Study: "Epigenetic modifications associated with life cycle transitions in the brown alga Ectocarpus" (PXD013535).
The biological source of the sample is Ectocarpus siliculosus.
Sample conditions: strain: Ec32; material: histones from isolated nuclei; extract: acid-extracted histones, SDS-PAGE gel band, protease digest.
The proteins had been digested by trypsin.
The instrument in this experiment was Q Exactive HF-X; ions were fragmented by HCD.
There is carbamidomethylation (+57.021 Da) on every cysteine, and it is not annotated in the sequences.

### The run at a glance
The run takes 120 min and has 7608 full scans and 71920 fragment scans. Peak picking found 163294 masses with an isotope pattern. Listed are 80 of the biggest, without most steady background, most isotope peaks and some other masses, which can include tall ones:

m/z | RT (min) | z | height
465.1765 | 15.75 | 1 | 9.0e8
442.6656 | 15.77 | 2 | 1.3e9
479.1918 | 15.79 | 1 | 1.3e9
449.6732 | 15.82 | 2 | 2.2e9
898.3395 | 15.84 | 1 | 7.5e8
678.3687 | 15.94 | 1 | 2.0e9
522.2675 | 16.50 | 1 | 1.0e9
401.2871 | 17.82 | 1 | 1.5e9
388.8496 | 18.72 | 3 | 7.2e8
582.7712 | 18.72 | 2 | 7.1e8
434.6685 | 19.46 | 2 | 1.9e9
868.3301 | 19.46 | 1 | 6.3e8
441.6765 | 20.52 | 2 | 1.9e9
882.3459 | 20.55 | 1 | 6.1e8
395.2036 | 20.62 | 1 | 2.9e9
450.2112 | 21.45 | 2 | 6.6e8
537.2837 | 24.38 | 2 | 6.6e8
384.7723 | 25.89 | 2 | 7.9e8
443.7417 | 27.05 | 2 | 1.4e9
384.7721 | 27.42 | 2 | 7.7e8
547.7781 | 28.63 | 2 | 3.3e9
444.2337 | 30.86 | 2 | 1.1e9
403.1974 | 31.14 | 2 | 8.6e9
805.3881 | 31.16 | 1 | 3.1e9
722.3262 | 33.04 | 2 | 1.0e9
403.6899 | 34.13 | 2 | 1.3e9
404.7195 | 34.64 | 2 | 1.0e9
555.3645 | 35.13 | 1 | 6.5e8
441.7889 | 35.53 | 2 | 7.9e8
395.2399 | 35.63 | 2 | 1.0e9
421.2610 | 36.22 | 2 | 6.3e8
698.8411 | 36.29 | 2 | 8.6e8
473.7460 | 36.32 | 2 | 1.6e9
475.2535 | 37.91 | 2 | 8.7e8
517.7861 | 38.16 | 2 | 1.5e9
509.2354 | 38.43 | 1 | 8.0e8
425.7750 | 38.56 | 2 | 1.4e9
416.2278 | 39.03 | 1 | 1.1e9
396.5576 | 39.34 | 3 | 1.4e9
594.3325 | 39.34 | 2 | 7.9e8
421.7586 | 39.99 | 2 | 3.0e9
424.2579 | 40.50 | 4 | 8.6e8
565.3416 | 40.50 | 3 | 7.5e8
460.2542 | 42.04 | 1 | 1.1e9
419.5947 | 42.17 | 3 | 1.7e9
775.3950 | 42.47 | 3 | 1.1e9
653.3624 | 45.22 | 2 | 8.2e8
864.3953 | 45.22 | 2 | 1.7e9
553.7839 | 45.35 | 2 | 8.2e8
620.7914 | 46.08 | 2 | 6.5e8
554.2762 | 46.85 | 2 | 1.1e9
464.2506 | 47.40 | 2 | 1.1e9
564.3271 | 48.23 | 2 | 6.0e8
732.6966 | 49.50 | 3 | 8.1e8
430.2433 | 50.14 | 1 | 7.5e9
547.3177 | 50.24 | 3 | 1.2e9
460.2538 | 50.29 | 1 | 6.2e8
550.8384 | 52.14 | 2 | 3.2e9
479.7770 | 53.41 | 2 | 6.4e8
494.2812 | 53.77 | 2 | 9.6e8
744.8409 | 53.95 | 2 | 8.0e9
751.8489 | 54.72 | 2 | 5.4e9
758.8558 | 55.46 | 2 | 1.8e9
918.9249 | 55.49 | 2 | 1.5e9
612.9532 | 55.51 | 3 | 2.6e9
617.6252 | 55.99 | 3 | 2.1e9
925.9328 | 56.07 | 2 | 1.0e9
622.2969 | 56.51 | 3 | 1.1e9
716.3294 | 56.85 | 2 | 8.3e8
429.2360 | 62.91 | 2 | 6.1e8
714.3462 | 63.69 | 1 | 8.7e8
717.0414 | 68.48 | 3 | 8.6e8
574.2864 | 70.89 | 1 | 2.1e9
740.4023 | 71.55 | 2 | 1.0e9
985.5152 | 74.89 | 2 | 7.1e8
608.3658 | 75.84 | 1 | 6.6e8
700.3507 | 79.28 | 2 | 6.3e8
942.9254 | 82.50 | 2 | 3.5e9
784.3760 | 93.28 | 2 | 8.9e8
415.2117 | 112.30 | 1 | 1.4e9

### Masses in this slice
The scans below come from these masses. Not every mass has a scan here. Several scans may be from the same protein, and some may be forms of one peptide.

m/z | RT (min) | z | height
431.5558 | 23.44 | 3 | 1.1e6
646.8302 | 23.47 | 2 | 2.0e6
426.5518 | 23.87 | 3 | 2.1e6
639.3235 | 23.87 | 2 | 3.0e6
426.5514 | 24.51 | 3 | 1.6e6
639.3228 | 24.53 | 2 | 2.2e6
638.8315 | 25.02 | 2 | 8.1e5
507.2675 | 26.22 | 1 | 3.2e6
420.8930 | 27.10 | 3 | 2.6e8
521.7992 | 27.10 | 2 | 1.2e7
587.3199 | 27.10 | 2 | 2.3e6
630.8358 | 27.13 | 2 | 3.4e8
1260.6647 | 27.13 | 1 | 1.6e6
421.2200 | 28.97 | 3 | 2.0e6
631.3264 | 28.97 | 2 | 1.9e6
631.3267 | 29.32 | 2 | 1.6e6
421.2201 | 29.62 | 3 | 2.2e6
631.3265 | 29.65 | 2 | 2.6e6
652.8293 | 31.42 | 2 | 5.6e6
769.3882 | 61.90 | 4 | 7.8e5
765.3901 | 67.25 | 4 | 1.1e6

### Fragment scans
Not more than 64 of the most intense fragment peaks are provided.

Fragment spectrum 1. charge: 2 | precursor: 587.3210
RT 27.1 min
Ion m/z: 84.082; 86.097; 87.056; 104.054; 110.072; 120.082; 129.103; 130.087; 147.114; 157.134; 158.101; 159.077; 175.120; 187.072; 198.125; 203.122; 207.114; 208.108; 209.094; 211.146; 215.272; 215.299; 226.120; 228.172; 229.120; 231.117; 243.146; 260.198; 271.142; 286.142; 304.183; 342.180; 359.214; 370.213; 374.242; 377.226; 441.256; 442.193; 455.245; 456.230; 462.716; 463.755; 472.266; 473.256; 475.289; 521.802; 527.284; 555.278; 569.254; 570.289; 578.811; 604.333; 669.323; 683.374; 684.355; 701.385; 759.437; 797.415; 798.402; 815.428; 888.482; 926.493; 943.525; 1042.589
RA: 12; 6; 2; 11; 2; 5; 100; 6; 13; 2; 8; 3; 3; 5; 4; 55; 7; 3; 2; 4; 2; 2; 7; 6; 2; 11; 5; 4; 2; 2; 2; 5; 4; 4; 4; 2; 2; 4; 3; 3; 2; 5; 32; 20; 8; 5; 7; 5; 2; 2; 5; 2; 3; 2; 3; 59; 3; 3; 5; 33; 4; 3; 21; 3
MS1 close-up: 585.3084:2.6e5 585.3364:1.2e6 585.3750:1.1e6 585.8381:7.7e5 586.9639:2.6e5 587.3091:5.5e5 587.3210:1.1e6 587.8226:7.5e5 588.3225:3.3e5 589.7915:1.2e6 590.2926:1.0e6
Identified fragments: 147.11 y(1) | 260.20 y(2) | 374.24 y(3) | 475.29 y(4) | 604.33 y(5) | 701.39 y(6) | 815.43 y(7) | 943.53 y(8) | 472.27 y(8)++ | 1042.59 y(9) | 521.80 y(9)++ | 231.12 b(2) | 359.21 b(3) | 473.26 b(4) | 129.10 y(1)-H2O | 130.09 y(1)-NH3 | 683.37 y(6)-H2O | 684.36 y(6)-NH3 | 797.42 y(7)-H2O | 798.40 y(7)-NH3 | 926.49 y(8)-NH3 | 463.76 y(8)-NH3++ | 455.25 b(4)-H2O | 456.23 b(4)-NH3 | 203.12 a(2) | 578.81 parent-NH3++ | 228.17 int. VK | 243.15 int. KN | 442.19 int. NPET | 555.28 int. PETNL | 84.08 Imm-K-NH3 | 86.10 Imm-L/I | 87.06 Imm-N | 104.05 Imm-M
Ranking:
#1 MVKNPETNLK (high, 99%)
Protein: Glyceraldehyde-3-phosphate dehydrogenase (GAP, D7FSU9)

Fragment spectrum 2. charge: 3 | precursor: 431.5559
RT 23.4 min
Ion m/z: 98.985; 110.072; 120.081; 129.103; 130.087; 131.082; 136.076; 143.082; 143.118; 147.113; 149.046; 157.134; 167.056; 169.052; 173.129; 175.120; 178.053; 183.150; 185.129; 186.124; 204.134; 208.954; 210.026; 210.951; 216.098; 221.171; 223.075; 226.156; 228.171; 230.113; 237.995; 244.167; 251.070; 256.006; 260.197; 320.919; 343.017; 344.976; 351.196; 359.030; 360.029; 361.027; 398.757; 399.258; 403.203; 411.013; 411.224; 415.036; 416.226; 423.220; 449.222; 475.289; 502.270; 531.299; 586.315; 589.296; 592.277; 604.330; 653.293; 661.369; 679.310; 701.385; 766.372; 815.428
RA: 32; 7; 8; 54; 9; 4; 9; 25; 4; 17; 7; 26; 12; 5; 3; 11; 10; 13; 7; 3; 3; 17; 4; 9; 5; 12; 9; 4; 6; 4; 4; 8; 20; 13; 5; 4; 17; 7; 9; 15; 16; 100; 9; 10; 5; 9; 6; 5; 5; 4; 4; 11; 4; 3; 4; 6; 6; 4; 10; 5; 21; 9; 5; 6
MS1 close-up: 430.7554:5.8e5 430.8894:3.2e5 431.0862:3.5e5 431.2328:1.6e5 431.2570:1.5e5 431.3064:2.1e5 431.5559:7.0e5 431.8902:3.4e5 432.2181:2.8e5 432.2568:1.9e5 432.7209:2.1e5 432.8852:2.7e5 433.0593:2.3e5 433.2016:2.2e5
Relative to scan 1, this peptide measures about 119.02 Da heavier. Recurring here: scan 1's y(1), y(2), y(4), y(5), y(6) and y(7). Shifted by that mass: scan 1's b(4) to 592.28 (b(5) here).
Identified fragments: 147.11 y(1) | 260.20 y(2) | 475.29 y(4) | 604.33 y(5) | 701.39 y(6) | 351.20 y(6)++ | 815.43 y(7) | 251.07 b(2) | 592.28 b(5) | 129.10 y(1)-H2O | 130.09 y(1)-NH3 | 586.32 y(5)-H2O | 223.08 a(2)
Ranking:
#1 SM(diox)VKNPETNLK (fairly high, 85%)
Protein: Glyceraldehyde-3-phosphate dehydrogenase (GAP, D7FSU9)

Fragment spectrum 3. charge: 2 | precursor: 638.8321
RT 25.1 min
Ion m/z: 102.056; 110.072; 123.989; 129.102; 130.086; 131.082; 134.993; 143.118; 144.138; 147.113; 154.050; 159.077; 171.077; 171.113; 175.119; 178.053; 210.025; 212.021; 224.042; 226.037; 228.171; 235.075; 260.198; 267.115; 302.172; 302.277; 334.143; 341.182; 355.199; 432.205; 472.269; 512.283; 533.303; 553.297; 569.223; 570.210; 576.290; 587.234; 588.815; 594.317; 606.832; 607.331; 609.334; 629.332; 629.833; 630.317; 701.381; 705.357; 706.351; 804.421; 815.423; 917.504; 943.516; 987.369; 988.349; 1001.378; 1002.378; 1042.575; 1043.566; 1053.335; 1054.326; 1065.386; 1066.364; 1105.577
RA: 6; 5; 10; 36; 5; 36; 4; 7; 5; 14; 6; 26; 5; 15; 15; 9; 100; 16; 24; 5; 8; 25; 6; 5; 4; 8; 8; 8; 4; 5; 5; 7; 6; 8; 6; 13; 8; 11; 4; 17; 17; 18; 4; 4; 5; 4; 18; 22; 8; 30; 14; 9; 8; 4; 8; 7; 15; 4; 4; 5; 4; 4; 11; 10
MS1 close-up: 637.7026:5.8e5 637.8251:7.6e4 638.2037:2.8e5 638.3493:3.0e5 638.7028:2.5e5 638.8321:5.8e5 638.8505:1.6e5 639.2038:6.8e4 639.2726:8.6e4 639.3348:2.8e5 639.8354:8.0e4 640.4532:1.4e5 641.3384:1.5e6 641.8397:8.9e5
Relative to scan 2, this peptide measures about 16.00 Da lighter. Recurring here: that scan's y(1), y(2), y(6) and y(7). Moved by the same mass: scan 2's b(2) to 235.08, b(5) to 576.29.
Identified fragments: 147.11 y(1) | 260.20 y(2) | 701.38 y(6) | 815.42 y(7) | 943.52 y(8) | 472.27 y(8)++ | 1042.58 y(9) | 235.08 b(2) | 334.14 b(3) | 576.29 b(5) | 129.10 y(1)-H2O | 130.09 y(1)-NH3 | 171.08 b(2)-CH4SO | 512.28 b(5)-CH4SO | 609.33 b(6)-CH4SO | 606.83 parent-CH4SO++ | 629.83 parent-H2O++ | 630.32 parent-NH3++ | 102.06 Imm-E | 607.33 parent-CH4SO++ iso1
Ranking:
#1 SM(ox)VKNPETNLK (high, 99%)
Protein: Glyceraldehyde-3-phosphate dehydrogenase (GAP, D7FSU9)

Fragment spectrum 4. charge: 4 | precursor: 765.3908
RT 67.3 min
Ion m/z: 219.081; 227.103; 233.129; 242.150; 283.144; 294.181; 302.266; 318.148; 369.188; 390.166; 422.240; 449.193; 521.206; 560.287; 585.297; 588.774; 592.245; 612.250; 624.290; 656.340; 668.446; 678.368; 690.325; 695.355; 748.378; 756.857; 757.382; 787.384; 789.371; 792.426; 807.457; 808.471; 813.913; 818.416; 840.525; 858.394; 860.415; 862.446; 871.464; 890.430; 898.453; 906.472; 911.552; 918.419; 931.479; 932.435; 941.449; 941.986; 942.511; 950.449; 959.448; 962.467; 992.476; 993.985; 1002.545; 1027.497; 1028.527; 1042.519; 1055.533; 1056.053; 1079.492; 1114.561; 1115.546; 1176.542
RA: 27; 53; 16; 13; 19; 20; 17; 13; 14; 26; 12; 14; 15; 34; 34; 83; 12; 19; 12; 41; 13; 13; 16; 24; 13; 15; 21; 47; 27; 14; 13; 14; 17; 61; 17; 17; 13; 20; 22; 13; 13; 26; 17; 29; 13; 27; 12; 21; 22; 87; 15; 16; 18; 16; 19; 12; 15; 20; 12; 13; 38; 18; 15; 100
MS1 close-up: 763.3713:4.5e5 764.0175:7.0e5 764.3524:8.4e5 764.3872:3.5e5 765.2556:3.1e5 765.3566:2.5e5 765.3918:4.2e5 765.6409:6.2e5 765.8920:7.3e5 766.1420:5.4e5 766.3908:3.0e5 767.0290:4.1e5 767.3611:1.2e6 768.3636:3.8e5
Identified fragments: 294.18 y(2) | 422.24 y(3) | 585.30 y(4) | 656.34 y(5) | 787.38 y(6) | 950.45 y(7) | 1079.49 y(8) | 1176.54 y(9) | 588.77 y(9)++ | 624.29 y(10)++ | 219.08 b(2) | 318.15 b(3) | 560.29 b(5) | 1114.56 b(10) | 678.37 b(12)++ | 906.47 b(17)++ | 862.45 b(16)-NH3++ | 227.10 int. PE | 390.17 int. PEY | 521.21 int. PEYM | 592.25 int. PEYMA
Ranking:
#1 SMVKNPETNLKLINTGAAPEYMAYQFK (high, 99%)
Protein: Glyceraldehyde-3-phosphate dehydrogenase (GAP, D7FSU9)

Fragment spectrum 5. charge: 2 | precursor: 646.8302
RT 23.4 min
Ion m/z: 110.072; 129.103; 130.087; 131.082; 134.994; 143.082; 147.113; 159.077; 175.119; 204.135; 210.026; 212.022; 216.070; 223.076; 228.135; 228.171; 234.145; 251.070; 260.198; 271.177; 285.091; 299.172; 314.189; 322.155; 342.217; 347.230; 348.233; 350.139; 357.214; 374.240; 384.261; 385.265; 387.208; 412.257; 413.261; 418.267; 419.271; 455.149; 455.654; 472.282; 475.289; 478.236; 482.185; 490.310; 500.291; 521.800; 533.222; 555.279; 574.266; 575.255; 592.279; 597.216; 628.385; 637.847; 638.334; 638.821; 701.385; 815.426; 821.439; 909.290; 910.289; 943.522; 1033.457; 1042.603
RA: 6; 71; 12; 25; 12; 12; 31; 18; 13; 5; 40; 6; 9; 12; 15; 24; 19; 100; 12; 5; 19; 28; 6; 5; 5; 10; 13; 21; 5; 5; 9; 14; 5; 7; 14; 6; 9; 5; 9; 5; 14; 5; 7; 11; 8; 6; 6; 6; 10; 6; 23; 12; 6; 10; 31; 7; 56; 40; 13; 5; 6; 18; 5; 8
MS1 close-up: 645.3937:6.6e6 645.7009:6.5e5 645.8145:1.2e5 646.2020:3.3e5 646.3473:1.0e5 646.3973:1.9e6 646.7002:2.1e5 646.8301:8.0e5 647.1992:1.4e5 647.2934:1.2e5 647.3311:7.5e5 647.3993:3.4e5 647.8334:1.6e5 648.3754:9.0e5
Same neutral mass as scan 2, in a different charge state and at about the same time. Recurring here: that scan's b(2), b(5), y(1), y(2), y(4), y(6) and y(7).
Identified fragments: 147.11 y(1) | 260.20 y(2) | 374.24 y(3) | 475.29 y(4) | 701.39 y(6) | 815.43 y(7) | 943.52 y(8) | 521.80 y(9)++ | 251.07 b(2) | 350.14 b(3) | 478.24 b(4) | 592.28 b(5) | 1033.46 b(9) | 129.10 y(1)-H2O | 130.09 y(1)-NH3 | 357.21 y(3)-NH3 | 574.27 b(5)-H2O | 575.26 b(5)-NH3 | 223.08 a(2) | 228.14 int. NL | 228.17 int. VK | 342.22 int. VKN | 555.28 int. PETNL
Ranking:
#1 SM(diox)VKNPETNLK (fairly high, 90%)
Protein: Glyceraldehyde-3-phosphate dehydrogenase (GAP, D7FSU9)

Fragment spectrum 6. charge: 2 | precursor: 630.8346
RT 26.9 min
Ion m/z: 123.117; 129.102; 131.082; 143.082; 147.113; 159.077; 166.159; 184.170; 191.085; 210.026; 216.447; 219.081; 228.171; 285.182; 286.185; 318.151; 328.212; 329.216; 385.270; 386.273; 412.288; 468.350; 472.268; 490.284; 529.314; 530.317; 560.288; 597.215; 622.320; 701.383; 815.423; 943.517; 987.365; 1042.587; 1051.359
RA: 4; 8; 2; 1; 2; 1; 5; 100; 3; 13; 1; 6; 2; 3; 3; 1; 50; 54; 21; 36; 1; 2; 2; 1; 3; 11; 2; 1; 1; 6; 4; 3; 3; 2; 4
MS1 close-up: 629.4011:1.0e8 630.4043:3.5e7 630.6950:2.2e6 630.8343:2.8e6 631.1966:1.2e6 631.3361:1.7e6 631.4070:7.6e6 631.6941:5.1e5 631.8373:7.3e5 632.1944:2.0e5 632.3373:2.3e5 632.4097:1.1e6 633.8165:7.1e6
Relative to scan 3, this peptide measures about 15.99 Da lighter. The peaks in common include scan 3's y(1), y(6), y(7), y(8), y(8)++ and y(9). Moved by the same mass: that scan's b(2) to 219.08, b(3) to 318.15, b(5) to 560.29.
Identified fragments: 147.11 y(1) | 701.38 y(6) | 815.42 y(7) | 943.52 y(8) | 472.27 y(8)++ | 1042.59 y(9) | 219.08 b(2) | 318.15 b(3) | 560.29 b(5) | 129.10 y(1)-H2O | 191.09 a(2) | 622.32 parent-NH3++
Ranking:
#1 SMVKNPETNLK (fairly high, 90%)
Protein: Glyceraldehyde-3-phosphate dehydrogenase (GAP, D7FSU9)

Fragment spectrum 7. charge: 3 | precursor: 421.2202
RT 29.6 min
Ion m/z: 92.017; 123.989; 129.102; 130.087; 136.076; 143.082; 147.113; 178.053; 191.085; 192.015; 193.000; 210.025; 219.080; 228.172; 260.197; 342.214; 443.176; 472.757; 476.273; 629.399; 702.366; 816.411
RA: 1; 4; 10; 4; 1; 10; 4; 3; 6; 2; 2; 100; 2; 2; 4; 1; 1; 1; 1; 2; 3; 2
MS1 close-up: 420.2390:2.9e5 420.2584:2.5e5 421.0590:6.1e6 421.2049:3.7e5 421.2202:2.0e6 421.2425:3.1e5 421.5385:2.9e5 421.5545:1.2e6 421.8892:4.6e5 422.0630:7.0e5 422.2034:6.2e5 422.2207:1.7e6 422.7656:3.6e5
Against scan 6, this peptide measures about 0.98 Da heavier. Recurring here: that scan's b(2) and y(1). Moved by the same mass, divided by the ion's charge: scan 6's y(6) to 702.37, y(7) to 816.41, y(8)++ to 472.76.
Identified fragments: 147.11 y(1) | 260.20 y(2) | 476.27 y(4) | 702.37 y(6) | 816.41 y(7) | 472.76 y(8)++ | 219.08 b(2) | 129.10 y(1)-H2O | 130.09 y(1)-NH3 | 191.09 a(2)
Ranking:
#1 SMVKNPETN(deam)LK (fairly high, 95%)
Protein: Glyceraldehyde-3-phosphate dehydrogenase (GAP, D7FSU9)

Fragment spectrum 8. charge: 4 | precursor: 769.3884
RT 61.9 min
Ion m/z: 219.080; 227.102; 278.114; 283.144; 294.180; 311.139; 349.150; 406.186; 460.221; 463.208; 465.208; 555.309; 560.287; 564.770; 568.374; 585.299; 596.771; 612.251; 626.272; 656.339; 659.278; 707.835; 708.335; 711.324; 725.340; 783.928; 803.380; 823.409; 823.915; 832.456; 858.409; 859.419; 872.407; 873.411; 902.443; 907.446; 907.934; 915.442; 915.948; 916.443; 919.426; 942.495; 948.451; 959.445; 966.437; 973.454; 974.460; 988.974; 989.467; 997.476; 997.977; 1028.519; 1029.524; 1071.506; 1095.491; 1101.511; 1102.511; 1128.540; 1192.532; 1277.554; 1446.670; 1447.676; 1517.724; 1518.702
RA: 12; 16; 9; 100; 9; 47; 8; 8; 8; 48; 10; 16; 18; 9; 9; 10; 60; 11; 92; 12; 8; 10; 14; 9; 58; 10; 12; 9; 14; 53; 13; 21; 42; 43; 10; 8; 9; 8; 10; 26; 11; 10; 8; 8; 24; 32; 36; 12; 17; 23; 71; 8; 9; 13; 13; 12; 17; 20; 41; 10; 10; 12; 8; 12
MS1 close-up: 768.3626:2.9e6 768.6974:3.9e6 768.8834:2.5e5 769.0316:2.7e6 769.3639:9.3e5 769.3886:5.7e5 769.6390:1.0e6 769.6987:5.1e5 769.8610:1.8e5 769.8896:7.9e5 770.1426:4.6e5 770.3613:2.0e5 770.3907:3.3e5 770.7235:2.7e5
Against scan 4, this peptide measures about 15.99 Da heavier. Recurring here: that scan's b(2), b(5), y(2), y(4) and y(5). Shifted by that mass, divided by the ion's charge: scan 4's y(6) to 803.38, y(7) to 966.44, y(8) to 1095.49, y(9) to 1192.53, y(9)++ to 596.77.
Identified fragments: 294.18 y(2) | 585.30 y(4) | 656.34 y(5) | 803.38 y(6) | 966.44 y(7) | 1095.49 y(8) | 1192.53 y(9) | 596.77 y(9)++ | 219.08 b(2) | 560.29 b(5) | 902.44 y(7)-CH4SO | 1128.54 y(9)-CH4SO | 564.77 y(9)-CH4SO++ | 907.93 y(16)-H2O++
Ranking:
#1 SMVKNPETNLKLINTGAAPEYM(ox)AYQFK (fairly high, 90%)
Protein: Glyceraldehyde-3-phosphate dehydrogenase (GAP, D7FSU9)

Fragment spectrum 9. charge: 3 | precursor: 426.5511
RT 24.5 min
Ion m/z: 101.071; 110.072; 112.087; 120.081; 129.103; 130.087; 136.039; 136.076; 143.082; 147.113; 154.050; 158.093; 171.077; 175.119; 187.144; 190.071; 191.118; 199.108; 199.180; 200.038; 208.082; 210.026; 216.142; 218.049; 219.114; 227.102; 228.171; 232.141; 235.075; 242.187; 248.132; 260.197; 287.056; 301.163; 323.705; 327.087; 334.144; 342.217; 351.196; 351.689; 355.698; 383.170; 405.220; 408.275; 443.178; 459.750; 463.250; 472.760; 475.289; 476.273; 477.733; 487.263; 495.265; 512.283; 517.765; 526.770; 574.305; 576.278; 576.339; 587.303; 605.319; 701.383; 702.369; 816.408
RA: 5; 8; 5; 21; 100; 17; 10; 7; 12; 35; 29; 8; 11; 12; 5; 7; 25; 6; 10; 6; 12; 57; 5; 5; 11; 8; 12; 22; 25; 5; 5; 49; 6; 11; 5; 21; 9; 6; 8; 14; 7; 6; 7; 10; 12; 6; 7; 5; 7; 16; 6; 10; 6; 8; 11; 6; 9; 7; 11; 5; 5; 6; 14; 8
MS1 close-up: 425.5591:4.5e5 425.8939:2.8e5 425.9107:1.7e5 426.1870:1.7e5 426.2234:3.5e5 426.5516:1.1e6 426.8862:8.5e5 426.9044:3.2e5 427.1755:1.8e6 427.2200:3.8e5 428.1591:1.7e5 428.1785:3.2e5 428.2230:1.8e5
Compared with scan 3, this peptide measures about 0.98 Da heavier. Shared peaks include scan 3's b(2), b(3), b(5), y(1) and y(2). Shifted by that mass, divided by the ion's charge: scan 3's y(6) to 702.37, y(7) to 816.41, y(8)++ to 472.76.
Identified fragments: 147.11 y(1) | 260.20 y(2) | 476.27 y(4) | 605.32 y(5) | 702.37 y(6) | 351.69 y(6)++ | 816.41 y(7) | 472.76 y(8)++ | 235.08 b(2) | 334.14 b(3) | 576.28 b(5) | 129.10 y(1)-H2O | 130.09 y(1)-NH3 | 242.19 y(2)-H2O | 587.30 y(5)-H2O | 171.08 b(2)-CH4SO | 512.28 b(5)-CH4SO | 405.22 parent-CH4SO+++ | 342.22 int. VKN | 443.18 int. PETN(deam)
Ranking:
#1 SM(ox)VKNPETN(deam)LK (high, 98%)
Protein: Glyceraldehyde-3-phosphate dehydrogenase (GAP, D7FSU9)

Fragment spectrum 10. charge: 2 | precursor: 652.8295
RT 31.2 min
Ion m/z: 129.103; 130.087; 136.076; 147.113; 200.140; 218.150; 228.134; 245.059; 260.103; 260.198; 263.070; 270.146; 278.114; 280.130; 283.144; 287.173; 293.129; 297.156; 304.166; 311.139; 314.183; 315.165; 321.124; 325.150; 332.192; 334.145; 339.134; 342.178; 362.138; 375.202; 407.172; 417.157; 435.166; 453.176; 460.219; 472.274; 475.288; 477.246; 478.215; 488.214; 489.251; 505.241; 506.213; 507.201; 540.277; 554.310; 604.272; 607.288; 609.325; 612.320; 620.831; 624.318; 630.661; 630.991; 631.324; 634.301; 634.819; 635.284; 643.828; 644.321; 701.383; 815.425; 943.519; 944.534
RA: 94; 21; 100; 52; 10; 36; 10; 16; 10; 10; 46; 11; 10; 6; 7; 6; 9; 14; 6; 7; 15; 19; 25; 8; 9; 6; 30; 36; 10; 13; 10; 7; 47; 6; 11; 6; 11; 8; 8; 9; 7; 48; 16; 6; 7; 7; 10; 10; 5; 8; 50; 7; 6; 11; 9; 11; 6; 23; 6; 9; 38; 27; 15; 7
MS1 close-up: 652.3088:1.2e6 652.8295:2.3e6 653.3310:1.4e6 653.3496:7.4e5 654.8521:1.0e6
Relative to scan 3, this peptide measures about 27.99 Da heavier. Shared peaks include scan 3's y(1), y(2), y(6), y(7) and y(8). Shifted by that mass: that scan's b(2) to 263.07, b(3) to 362.14, b(5) to 604.27.
Identified fragments: 147.11 y(1) | 260.20 y(2) | 475.29 y(4) | 701.38 y(6) | 815.43 y(7) | 943.52 y(8) | 263.07 b(2) | 362.14 b(3) | 604.27 b(5) | 129.10 y(1)-H2O | 130.09 y(1)-NH3 | 245.06 b(2)-H2O | 540.28 b(5)-CH4SO | 407.17 b(7)-NH3++ | 334.15 a(3) | 620.83 parent-CH4SO++ | 643.83 parent-H2O++ | 644.32 parent-NH3++ | 489.25 int. M(ox)VKN
Ranking:
#1 (fo)-SM(ox)VKNPETNLK (fairly high, 90%)
Protein: Glyceraldehyde-3-phosphate dehydrogenase (GAP, D7FSU9)

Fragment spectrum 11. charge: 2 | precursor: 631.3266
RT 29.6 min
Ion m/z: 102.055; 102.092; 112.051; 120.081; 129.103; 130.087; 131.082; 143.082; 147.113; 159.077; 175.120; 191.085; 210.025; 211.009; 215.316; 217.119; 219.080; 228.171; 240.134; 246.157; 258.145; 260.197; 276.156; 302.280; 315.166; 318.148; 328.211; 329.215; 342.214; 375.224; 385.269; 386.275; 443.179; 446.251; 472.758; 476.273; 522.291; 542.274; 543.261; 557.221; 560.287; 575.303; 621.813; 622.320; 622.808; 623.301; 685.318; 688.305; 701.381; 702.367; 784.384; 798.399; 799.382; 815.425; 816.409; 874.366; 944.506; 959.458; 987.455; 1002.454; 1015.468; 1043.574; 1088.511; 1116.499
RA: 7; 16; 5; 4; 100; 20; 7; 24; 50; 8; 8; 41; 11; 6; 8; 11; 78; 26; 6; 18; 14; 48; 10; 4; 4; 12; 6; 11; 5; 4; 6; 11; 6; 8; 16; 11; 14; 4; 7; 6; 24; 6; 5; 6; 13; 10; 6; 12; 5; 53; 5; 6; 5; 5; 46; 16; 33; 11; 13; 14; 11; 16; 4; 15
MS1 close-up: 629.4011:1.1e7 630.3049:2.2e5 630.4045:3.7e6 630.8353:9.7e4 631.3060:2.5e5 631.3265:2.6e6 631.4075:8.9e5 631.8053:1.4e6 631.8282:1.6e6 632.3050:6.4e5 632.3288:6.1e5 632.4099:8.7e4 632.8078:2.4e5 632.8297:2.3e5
The same neutral mass as scan 7, in a different charge state and at about the same time. The peaks in common include scan 7's b(2), y(1), y(2), y(4), y(6), y(7) and y(8)++.
Identified fragments: 147.11 y(1) | 260.20 y(2) | 375.22 y(3) | 476.27 y(4) | 702.37 y(6) | 816.41 y(7) | 944.51 y(8) | 472.76 y(8)++ | 1043.57 y(9) | 522.29 y(9)++ | 219.08 b(2) | 318.15 b(3) | 560.29 b(5) | 1002.45 b(9) | 129.10 y(1)-H2O | 130.09 y(1)-NH3 | 798.40 y(7)-H2O | 799.38 y(7)-NH3 | 542.27 b(5)-H2O | 543.26 b(5)-NH3 | 191.09 a(2) | 622.32 parent-H2O++ | 622.81 parent-NH3++ | 228.17 int. VK | 342.21 int. VKN | 443.18 int. PETN(deam) | 102.06 Imm-E
Ranking:
#1 SMVKNPETN(deam)LK (high, 99%)
Protein: Glyceraldehyde-3-phosphate dehydrogenase (GAP, D7FSU9)

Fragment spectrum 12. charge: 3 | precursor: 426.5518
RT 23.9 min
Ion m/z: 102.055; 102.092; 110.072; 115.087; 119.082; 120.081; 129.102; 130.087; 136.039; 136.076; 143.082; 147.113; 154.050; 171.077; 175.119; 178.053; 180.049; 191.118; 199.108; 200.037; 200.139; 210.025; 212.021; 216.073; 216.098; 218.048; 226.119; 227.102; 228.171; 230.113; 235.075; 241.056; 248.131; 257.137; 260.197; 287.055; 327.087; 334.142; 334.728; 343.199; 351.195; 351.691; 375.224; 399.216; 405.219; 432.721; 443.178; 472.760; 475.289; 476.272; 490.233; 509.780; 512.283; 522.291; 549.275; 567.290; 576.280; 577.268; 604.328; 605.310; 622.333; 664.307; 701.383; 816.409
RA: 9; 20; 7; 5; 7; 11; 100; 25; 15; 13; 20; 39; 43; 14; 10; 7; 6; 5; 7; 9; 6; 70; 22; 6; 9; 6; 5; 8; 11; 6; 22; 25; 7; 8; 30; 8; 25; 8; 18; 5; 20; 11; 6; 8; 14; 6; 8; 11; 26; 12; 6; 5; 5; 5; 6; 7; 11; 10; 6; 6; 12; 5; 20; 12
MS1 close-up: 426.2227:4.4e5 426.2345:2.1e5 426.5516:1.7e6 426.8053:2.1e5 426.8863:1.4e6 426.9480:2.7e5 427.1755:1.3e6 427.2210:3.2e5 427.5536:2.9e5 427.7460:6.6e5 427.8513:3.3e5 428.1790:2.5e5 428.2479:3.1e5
Same precursor as scan 9. A modification may sit on another residue here, which would move the fragments between the two sites. The peaks in common include that scan's b(2), b(3), y(1), y(2), y(7) and y(8)++.
Identified fragments: 147.11 y(1) | 260.20 y(2) | 475.29 y(4) | 604.33 y(5) | 701.38 y(6) | 351.20 y(6)++ | 816.41 y(7) | 472.76 y(8)++ | 522.29 y(9)++ | 235.08 b(2) | 334.14 b(3) | 577.27 b(5) | 129.10 y(1)-H2O | 130.09 y(1)-NH3 | 171.08 b(2)-CH4SO | 405.22 parent-CH4SO+++ | 343.20 int. VKN(deam) | 443.18 int. N(deam)PET | 490.23 int. M(ox)VKN(deam) | 102.06 Imm-E
Ranking:
#1 SM(ox)VKN(deam)PETNLK (fairly high, 90%)
#2 SM(ox)VKNPETN(deam)LK (very low, 5%)
Positional isomers that this scan does not fully resolve.
Protein: Glyceraldehyde-3-phosphate dehydrogenase (GAP, D7FSU9)

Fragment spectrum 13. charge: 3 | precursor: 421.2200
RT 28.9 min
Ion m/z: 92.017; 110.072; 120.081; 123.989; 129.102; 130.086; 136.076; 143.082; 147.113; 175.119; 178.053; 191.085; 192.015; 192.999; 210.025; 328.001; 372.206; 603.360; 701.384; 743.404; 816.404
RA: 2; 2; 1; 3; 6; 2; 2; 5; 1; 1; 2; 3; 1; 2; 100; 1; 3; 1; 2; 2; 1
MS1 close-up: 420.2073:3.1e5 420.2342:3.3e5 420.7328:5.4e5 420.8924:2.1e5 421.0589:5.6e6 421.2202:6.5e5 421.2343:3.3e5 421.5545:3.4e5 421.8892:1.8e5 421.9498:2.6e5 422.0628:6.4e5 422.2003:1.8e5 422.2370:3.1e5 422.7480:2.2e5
Relative to scan 6, this peptide measures about 0.98 Da heavier. The peaks in common include scan 6's y(1) and y(6). Shifted by that mass: that scan's y(7) to 816.40.
Identified fragments: 147.11 y(1) | 701.38 y(6) | 816.40 y(7) | 129.10 y(1)-H2O | 130.09 y(1)-NH3 | 191.09 a(2)
Ranking:
#1 SMVKN(deam)PETNLK (fairly high, 85%)
Protein: Glyceraldehyde-3-phosphate dehydrogenase (GAP, D7FSU9)

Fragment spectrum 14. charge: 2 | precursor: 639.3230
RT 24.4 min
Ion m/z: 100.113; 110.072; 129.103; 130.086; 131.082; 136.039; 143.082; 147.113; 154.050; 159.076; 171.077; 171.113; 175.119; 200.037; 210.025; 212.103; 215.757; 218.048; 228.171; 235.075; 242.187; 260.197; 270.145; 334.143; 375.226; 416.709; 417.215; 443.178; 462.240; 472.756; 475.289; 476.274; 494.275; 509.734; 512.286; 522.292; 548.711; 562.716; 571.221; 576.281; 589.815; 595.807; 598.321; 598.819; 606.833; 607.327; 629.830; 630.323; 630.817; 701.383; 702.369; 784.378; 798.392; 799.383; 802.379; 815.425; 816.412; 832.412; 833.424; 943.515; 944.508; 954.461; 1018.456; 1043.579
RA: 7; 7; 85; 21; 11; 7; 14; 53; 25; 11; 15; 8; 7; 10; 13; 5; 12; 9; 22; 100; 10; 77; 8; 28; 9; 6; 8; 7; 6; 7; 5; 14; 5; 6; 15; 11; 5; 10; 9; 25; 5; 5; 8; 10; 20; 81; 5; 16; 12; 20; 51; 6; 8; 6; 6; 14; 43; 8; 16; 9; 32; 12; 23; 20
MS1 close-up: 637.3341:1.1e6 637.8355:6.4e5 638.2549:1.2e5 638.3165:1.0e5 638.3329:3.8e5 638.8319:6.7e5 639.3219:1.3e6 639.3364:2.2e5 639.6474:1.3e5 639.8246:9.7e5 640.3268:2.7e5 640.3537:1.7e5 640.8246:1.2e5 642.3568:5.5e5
Same neutral mass as scan 9, in a different charge state and at about the same time. Shared peaks include scan 9's b(3), b(5), y(1), y(2), y(4), y(6), y(7) and y(8)++.
Identified fragments: 147.11 y(1) | 260.20 y(2) | 375.23 y(3) | 476.27 y(4) | 702.37 y(6) | 816.41 y(7) | 944.51 y(8) | 472.76 y(8)++ | 1043.58 y(9) | 522.29 y(9)++ | 595.81 y(10)++ | 235.08 b(2) | 334.14 b(3) | 462.24 b(4) | 576.28 b(5) | 802.38 b(7) | 1018.46 b(9) | 509.73 b(9)++ | 129.10 y(1)-H2O | 130.09 y(1)-NH3 | 242.19 y(2)-H2O | 799.38 y(7)-NH3 | 171.08 b(2)-CH4SO | 270.15 b(3)-CH4SO | 512.29 b(5)-CH4SO | 954.46 b(9)-CH4SO | 607.33 parent-CH4SO++ | 630.32 parent-H2O++ | 630.82 parent-NH3++ | 212.10 int. NP | 228.17 int. VK | 443.18 int. PETN(deam)
Ranking:
#1 SM(ox)VKNPETN(deam)LK (high, 99%)
Protein: Glyceraldehyde-3-phosphate dehydrogenase (GAP, D7FSU9)

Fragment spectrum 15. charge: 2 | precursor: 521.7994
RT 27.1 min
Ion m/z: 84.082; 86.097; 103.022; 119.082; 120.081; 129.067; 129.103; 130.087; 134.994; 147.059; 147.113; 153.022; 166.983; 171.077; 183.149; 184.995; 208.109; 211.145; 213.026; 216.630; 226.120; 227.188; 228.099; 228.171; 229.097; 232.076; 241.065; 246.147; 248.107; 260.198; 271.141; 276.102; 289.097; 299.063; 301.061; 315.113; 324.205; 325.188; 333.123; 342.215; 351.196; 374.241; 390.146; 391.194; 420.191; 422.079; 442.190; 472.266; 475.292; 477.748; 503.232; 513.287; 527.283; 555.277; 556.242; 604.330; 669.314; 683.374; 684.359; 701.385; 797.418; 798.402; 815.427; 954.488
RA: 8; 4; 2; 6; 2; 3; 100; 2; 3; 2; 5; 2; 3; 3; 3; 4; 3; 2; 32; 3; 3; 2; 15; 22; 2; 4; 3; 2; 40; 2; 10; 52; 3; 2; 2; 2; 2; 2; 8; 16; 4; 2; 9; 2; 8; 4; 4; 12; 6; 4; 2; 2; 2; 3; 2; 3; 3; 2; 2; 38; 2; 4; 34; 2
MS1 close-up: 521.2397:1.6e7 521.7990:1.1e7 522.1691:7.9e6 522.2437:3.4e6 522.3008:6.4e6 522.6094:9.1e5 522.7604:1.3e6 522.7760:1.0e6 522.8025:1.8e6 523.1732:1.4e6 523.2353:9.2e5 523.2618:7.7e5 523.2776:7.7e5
Against scan 1, the neutral mass is about 131.04 Da lighter. The two peak together, so the shorter may have broken off the longer in the ion source. The peaks in common include scan 1's y(1), y(2), y(3), y(4), y(5), y(6), y(7) and y(8)++. Shifted by that mass: scan 1's b(3) to 228.17 (b(2) here), b(4) to 342.22 (b(3) here).
Identified fragments: 147.11 y(1) | 260.20 y(2) | 374.24 y(3) | 475.29 y(4) | 604.33 y(5) | 701.39 y(6) | 351.20 y(6)++ | 815.43 y(7) | 472.27 y(8)++ | 228.17 b(2) | 342.22 b(3) | 129.10 y(1)-H2O | 130.09 y(1)-NH3 | 683.37 y(6)-H2O | 684.36 y(6)-NH3 | 797.42 y(7)-H2O | 798.40 y(7)-NH3 | 211.15 b(2)-NH3 | 324.21 b(3)-H2O | 325.19 b(3)-NH3 | 513.29 parent-NH3++ | 555.28 int. PETNL | 84.08 Imm-K-NH3 | 86.10 Imm-L/I
Ranking:
#1 VKNPETNLK (high, 99%)
Protein: Glyceraldehyde-3-phosphate dehydrogenase (GAP, D7FSU9)

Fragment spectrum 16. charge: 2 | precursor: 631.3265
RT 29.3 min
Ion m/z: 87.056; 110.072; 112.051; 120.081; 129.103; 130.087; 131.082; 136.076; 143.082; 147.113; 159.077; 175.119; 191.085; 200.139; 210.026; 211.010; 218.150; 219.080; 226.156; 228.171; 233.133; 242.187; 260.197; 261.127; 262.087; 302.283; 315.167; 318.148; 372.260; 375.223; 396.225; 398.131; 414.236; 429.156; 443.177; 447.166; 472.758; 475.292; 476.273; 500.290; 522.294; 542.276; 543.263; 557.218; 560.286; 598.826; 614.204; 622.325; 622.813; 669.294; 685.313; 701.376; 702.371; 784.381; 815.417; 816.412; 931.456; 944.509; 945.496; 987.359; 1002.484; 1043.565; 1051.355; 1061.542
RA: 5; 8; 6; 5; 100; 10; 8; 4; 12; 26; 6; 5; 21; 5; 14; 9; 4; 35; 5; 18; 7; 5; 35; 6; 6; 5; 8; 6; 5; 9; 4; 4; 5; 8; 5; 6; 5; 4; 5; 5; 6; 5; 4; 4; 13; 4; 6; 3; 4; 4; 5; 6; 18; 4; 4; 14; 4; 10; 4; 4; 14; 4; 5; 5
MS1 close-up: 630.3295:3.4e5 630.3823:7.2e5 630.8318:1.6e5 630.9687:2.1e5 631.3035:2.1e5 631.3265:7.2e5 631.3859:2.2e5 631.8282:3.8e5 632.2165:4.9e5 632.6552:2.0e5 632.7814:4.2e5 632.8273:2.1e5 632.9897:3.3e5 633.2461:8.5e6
Same precursor as scan 11 and at about the same time. Recurring here: that scan's y(3), y(4), y(6), y(7), y(8), y(8)++, y(9) and y(9)++.
Identified fragments: 147.11 y(1) | 260.20 y(2) | 375.22 y(3) | 476.27 y(4) | 702.37 y(6) | 816.41 y(7) | 944.51 y(8) | 472.76 y(8)++ | 1043.57 y(9) | 522.29 y(9)++ | 219.08 b(2) | 318.15 b(3) | 560.29 b(5) | 129.10 y(1)-H2O | 130.09 y(1)-NH3 | 242.19 y(2)-H2O | 542.28 b(5)-H2O | 543.26 b(5)-NH3 | 191.09 a(2) | 622.33 parent-H2O++ | 622.81 parent-NH3++ | 443.18 int. PETN(deam) | 87.06 Imm-N
Ranking:
#1 SMVKNPETN(deam)LK (high, 99%)
Protein: Glyceraldehyde-3-phosphate dehydrogenase (GAP, D7FSU9)

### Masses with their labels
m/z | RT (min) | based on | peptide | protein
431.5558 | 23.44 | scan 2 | SM(diox)VKNPETNLK | GAP
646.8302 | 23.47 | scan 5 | SM(diox)VKNPETNLK | GAP
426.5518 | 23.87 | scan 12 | SM(ox)VKN(deam)PETNLK (site uncertain) | GAP
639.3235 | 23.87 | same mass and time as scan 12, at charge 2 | SM(ox)VKN(deam)PETNLK (site uncertain) | GAP
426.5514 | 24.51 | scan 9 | SM(ox)VKNPETN(deam)LK | GAP
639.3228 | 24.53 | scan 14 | SM(ox)VKNPETN(deam)LK | GAP
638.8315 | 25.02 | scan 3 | SM(ox)VKNPETNLK | GAP
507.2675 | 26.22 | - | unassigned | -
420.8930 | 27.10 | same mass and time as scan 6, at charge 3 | SMVKNPETNLK | GAP
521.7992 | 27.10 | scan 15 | VKNPETNLK | GAP
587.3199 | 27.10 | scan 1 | MVKNPETNLK | GAP
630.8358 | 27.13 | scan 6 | SMVKNPETNLK | GAP
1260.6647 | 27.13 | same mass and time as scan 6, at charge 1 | SMVKNPETNLK | GAP
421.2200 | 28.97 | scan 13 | SMVKN(deam)PETNLK | GAP
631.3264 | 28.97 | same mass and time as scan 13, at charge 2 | SMVKN(deam)PETNLK | GAP
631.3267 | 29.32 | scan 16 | SMVKNPETN(deam)LK | GAP
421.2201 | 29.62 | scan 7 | SMVKNPETN(deam)LK | GAP
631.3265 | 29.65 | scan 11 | SMVKNPETN(deam)LK | GAP
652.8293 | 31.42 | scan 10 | (fo)-SM(ox)VKNPETNLK | GAP
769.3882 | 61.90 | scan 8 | SMVKNPETNLKLINTGAAPEYM(ox)AYQFK | GAP
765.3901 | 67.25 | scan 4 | SMVKNPETNLKLINTGAAPEYMAYQFK | GAP

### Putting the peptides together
- Scans 1, 2, 3, 4, 5, 6, 7, 8, 9, 10, 11, 12, 13, 14, 15 and 16: 4 peptides of Glyceraldehyde-3-phosphate dehydrogenase (GAP, D7FSU9). These scans cover residues 63-89 of its 385 residues.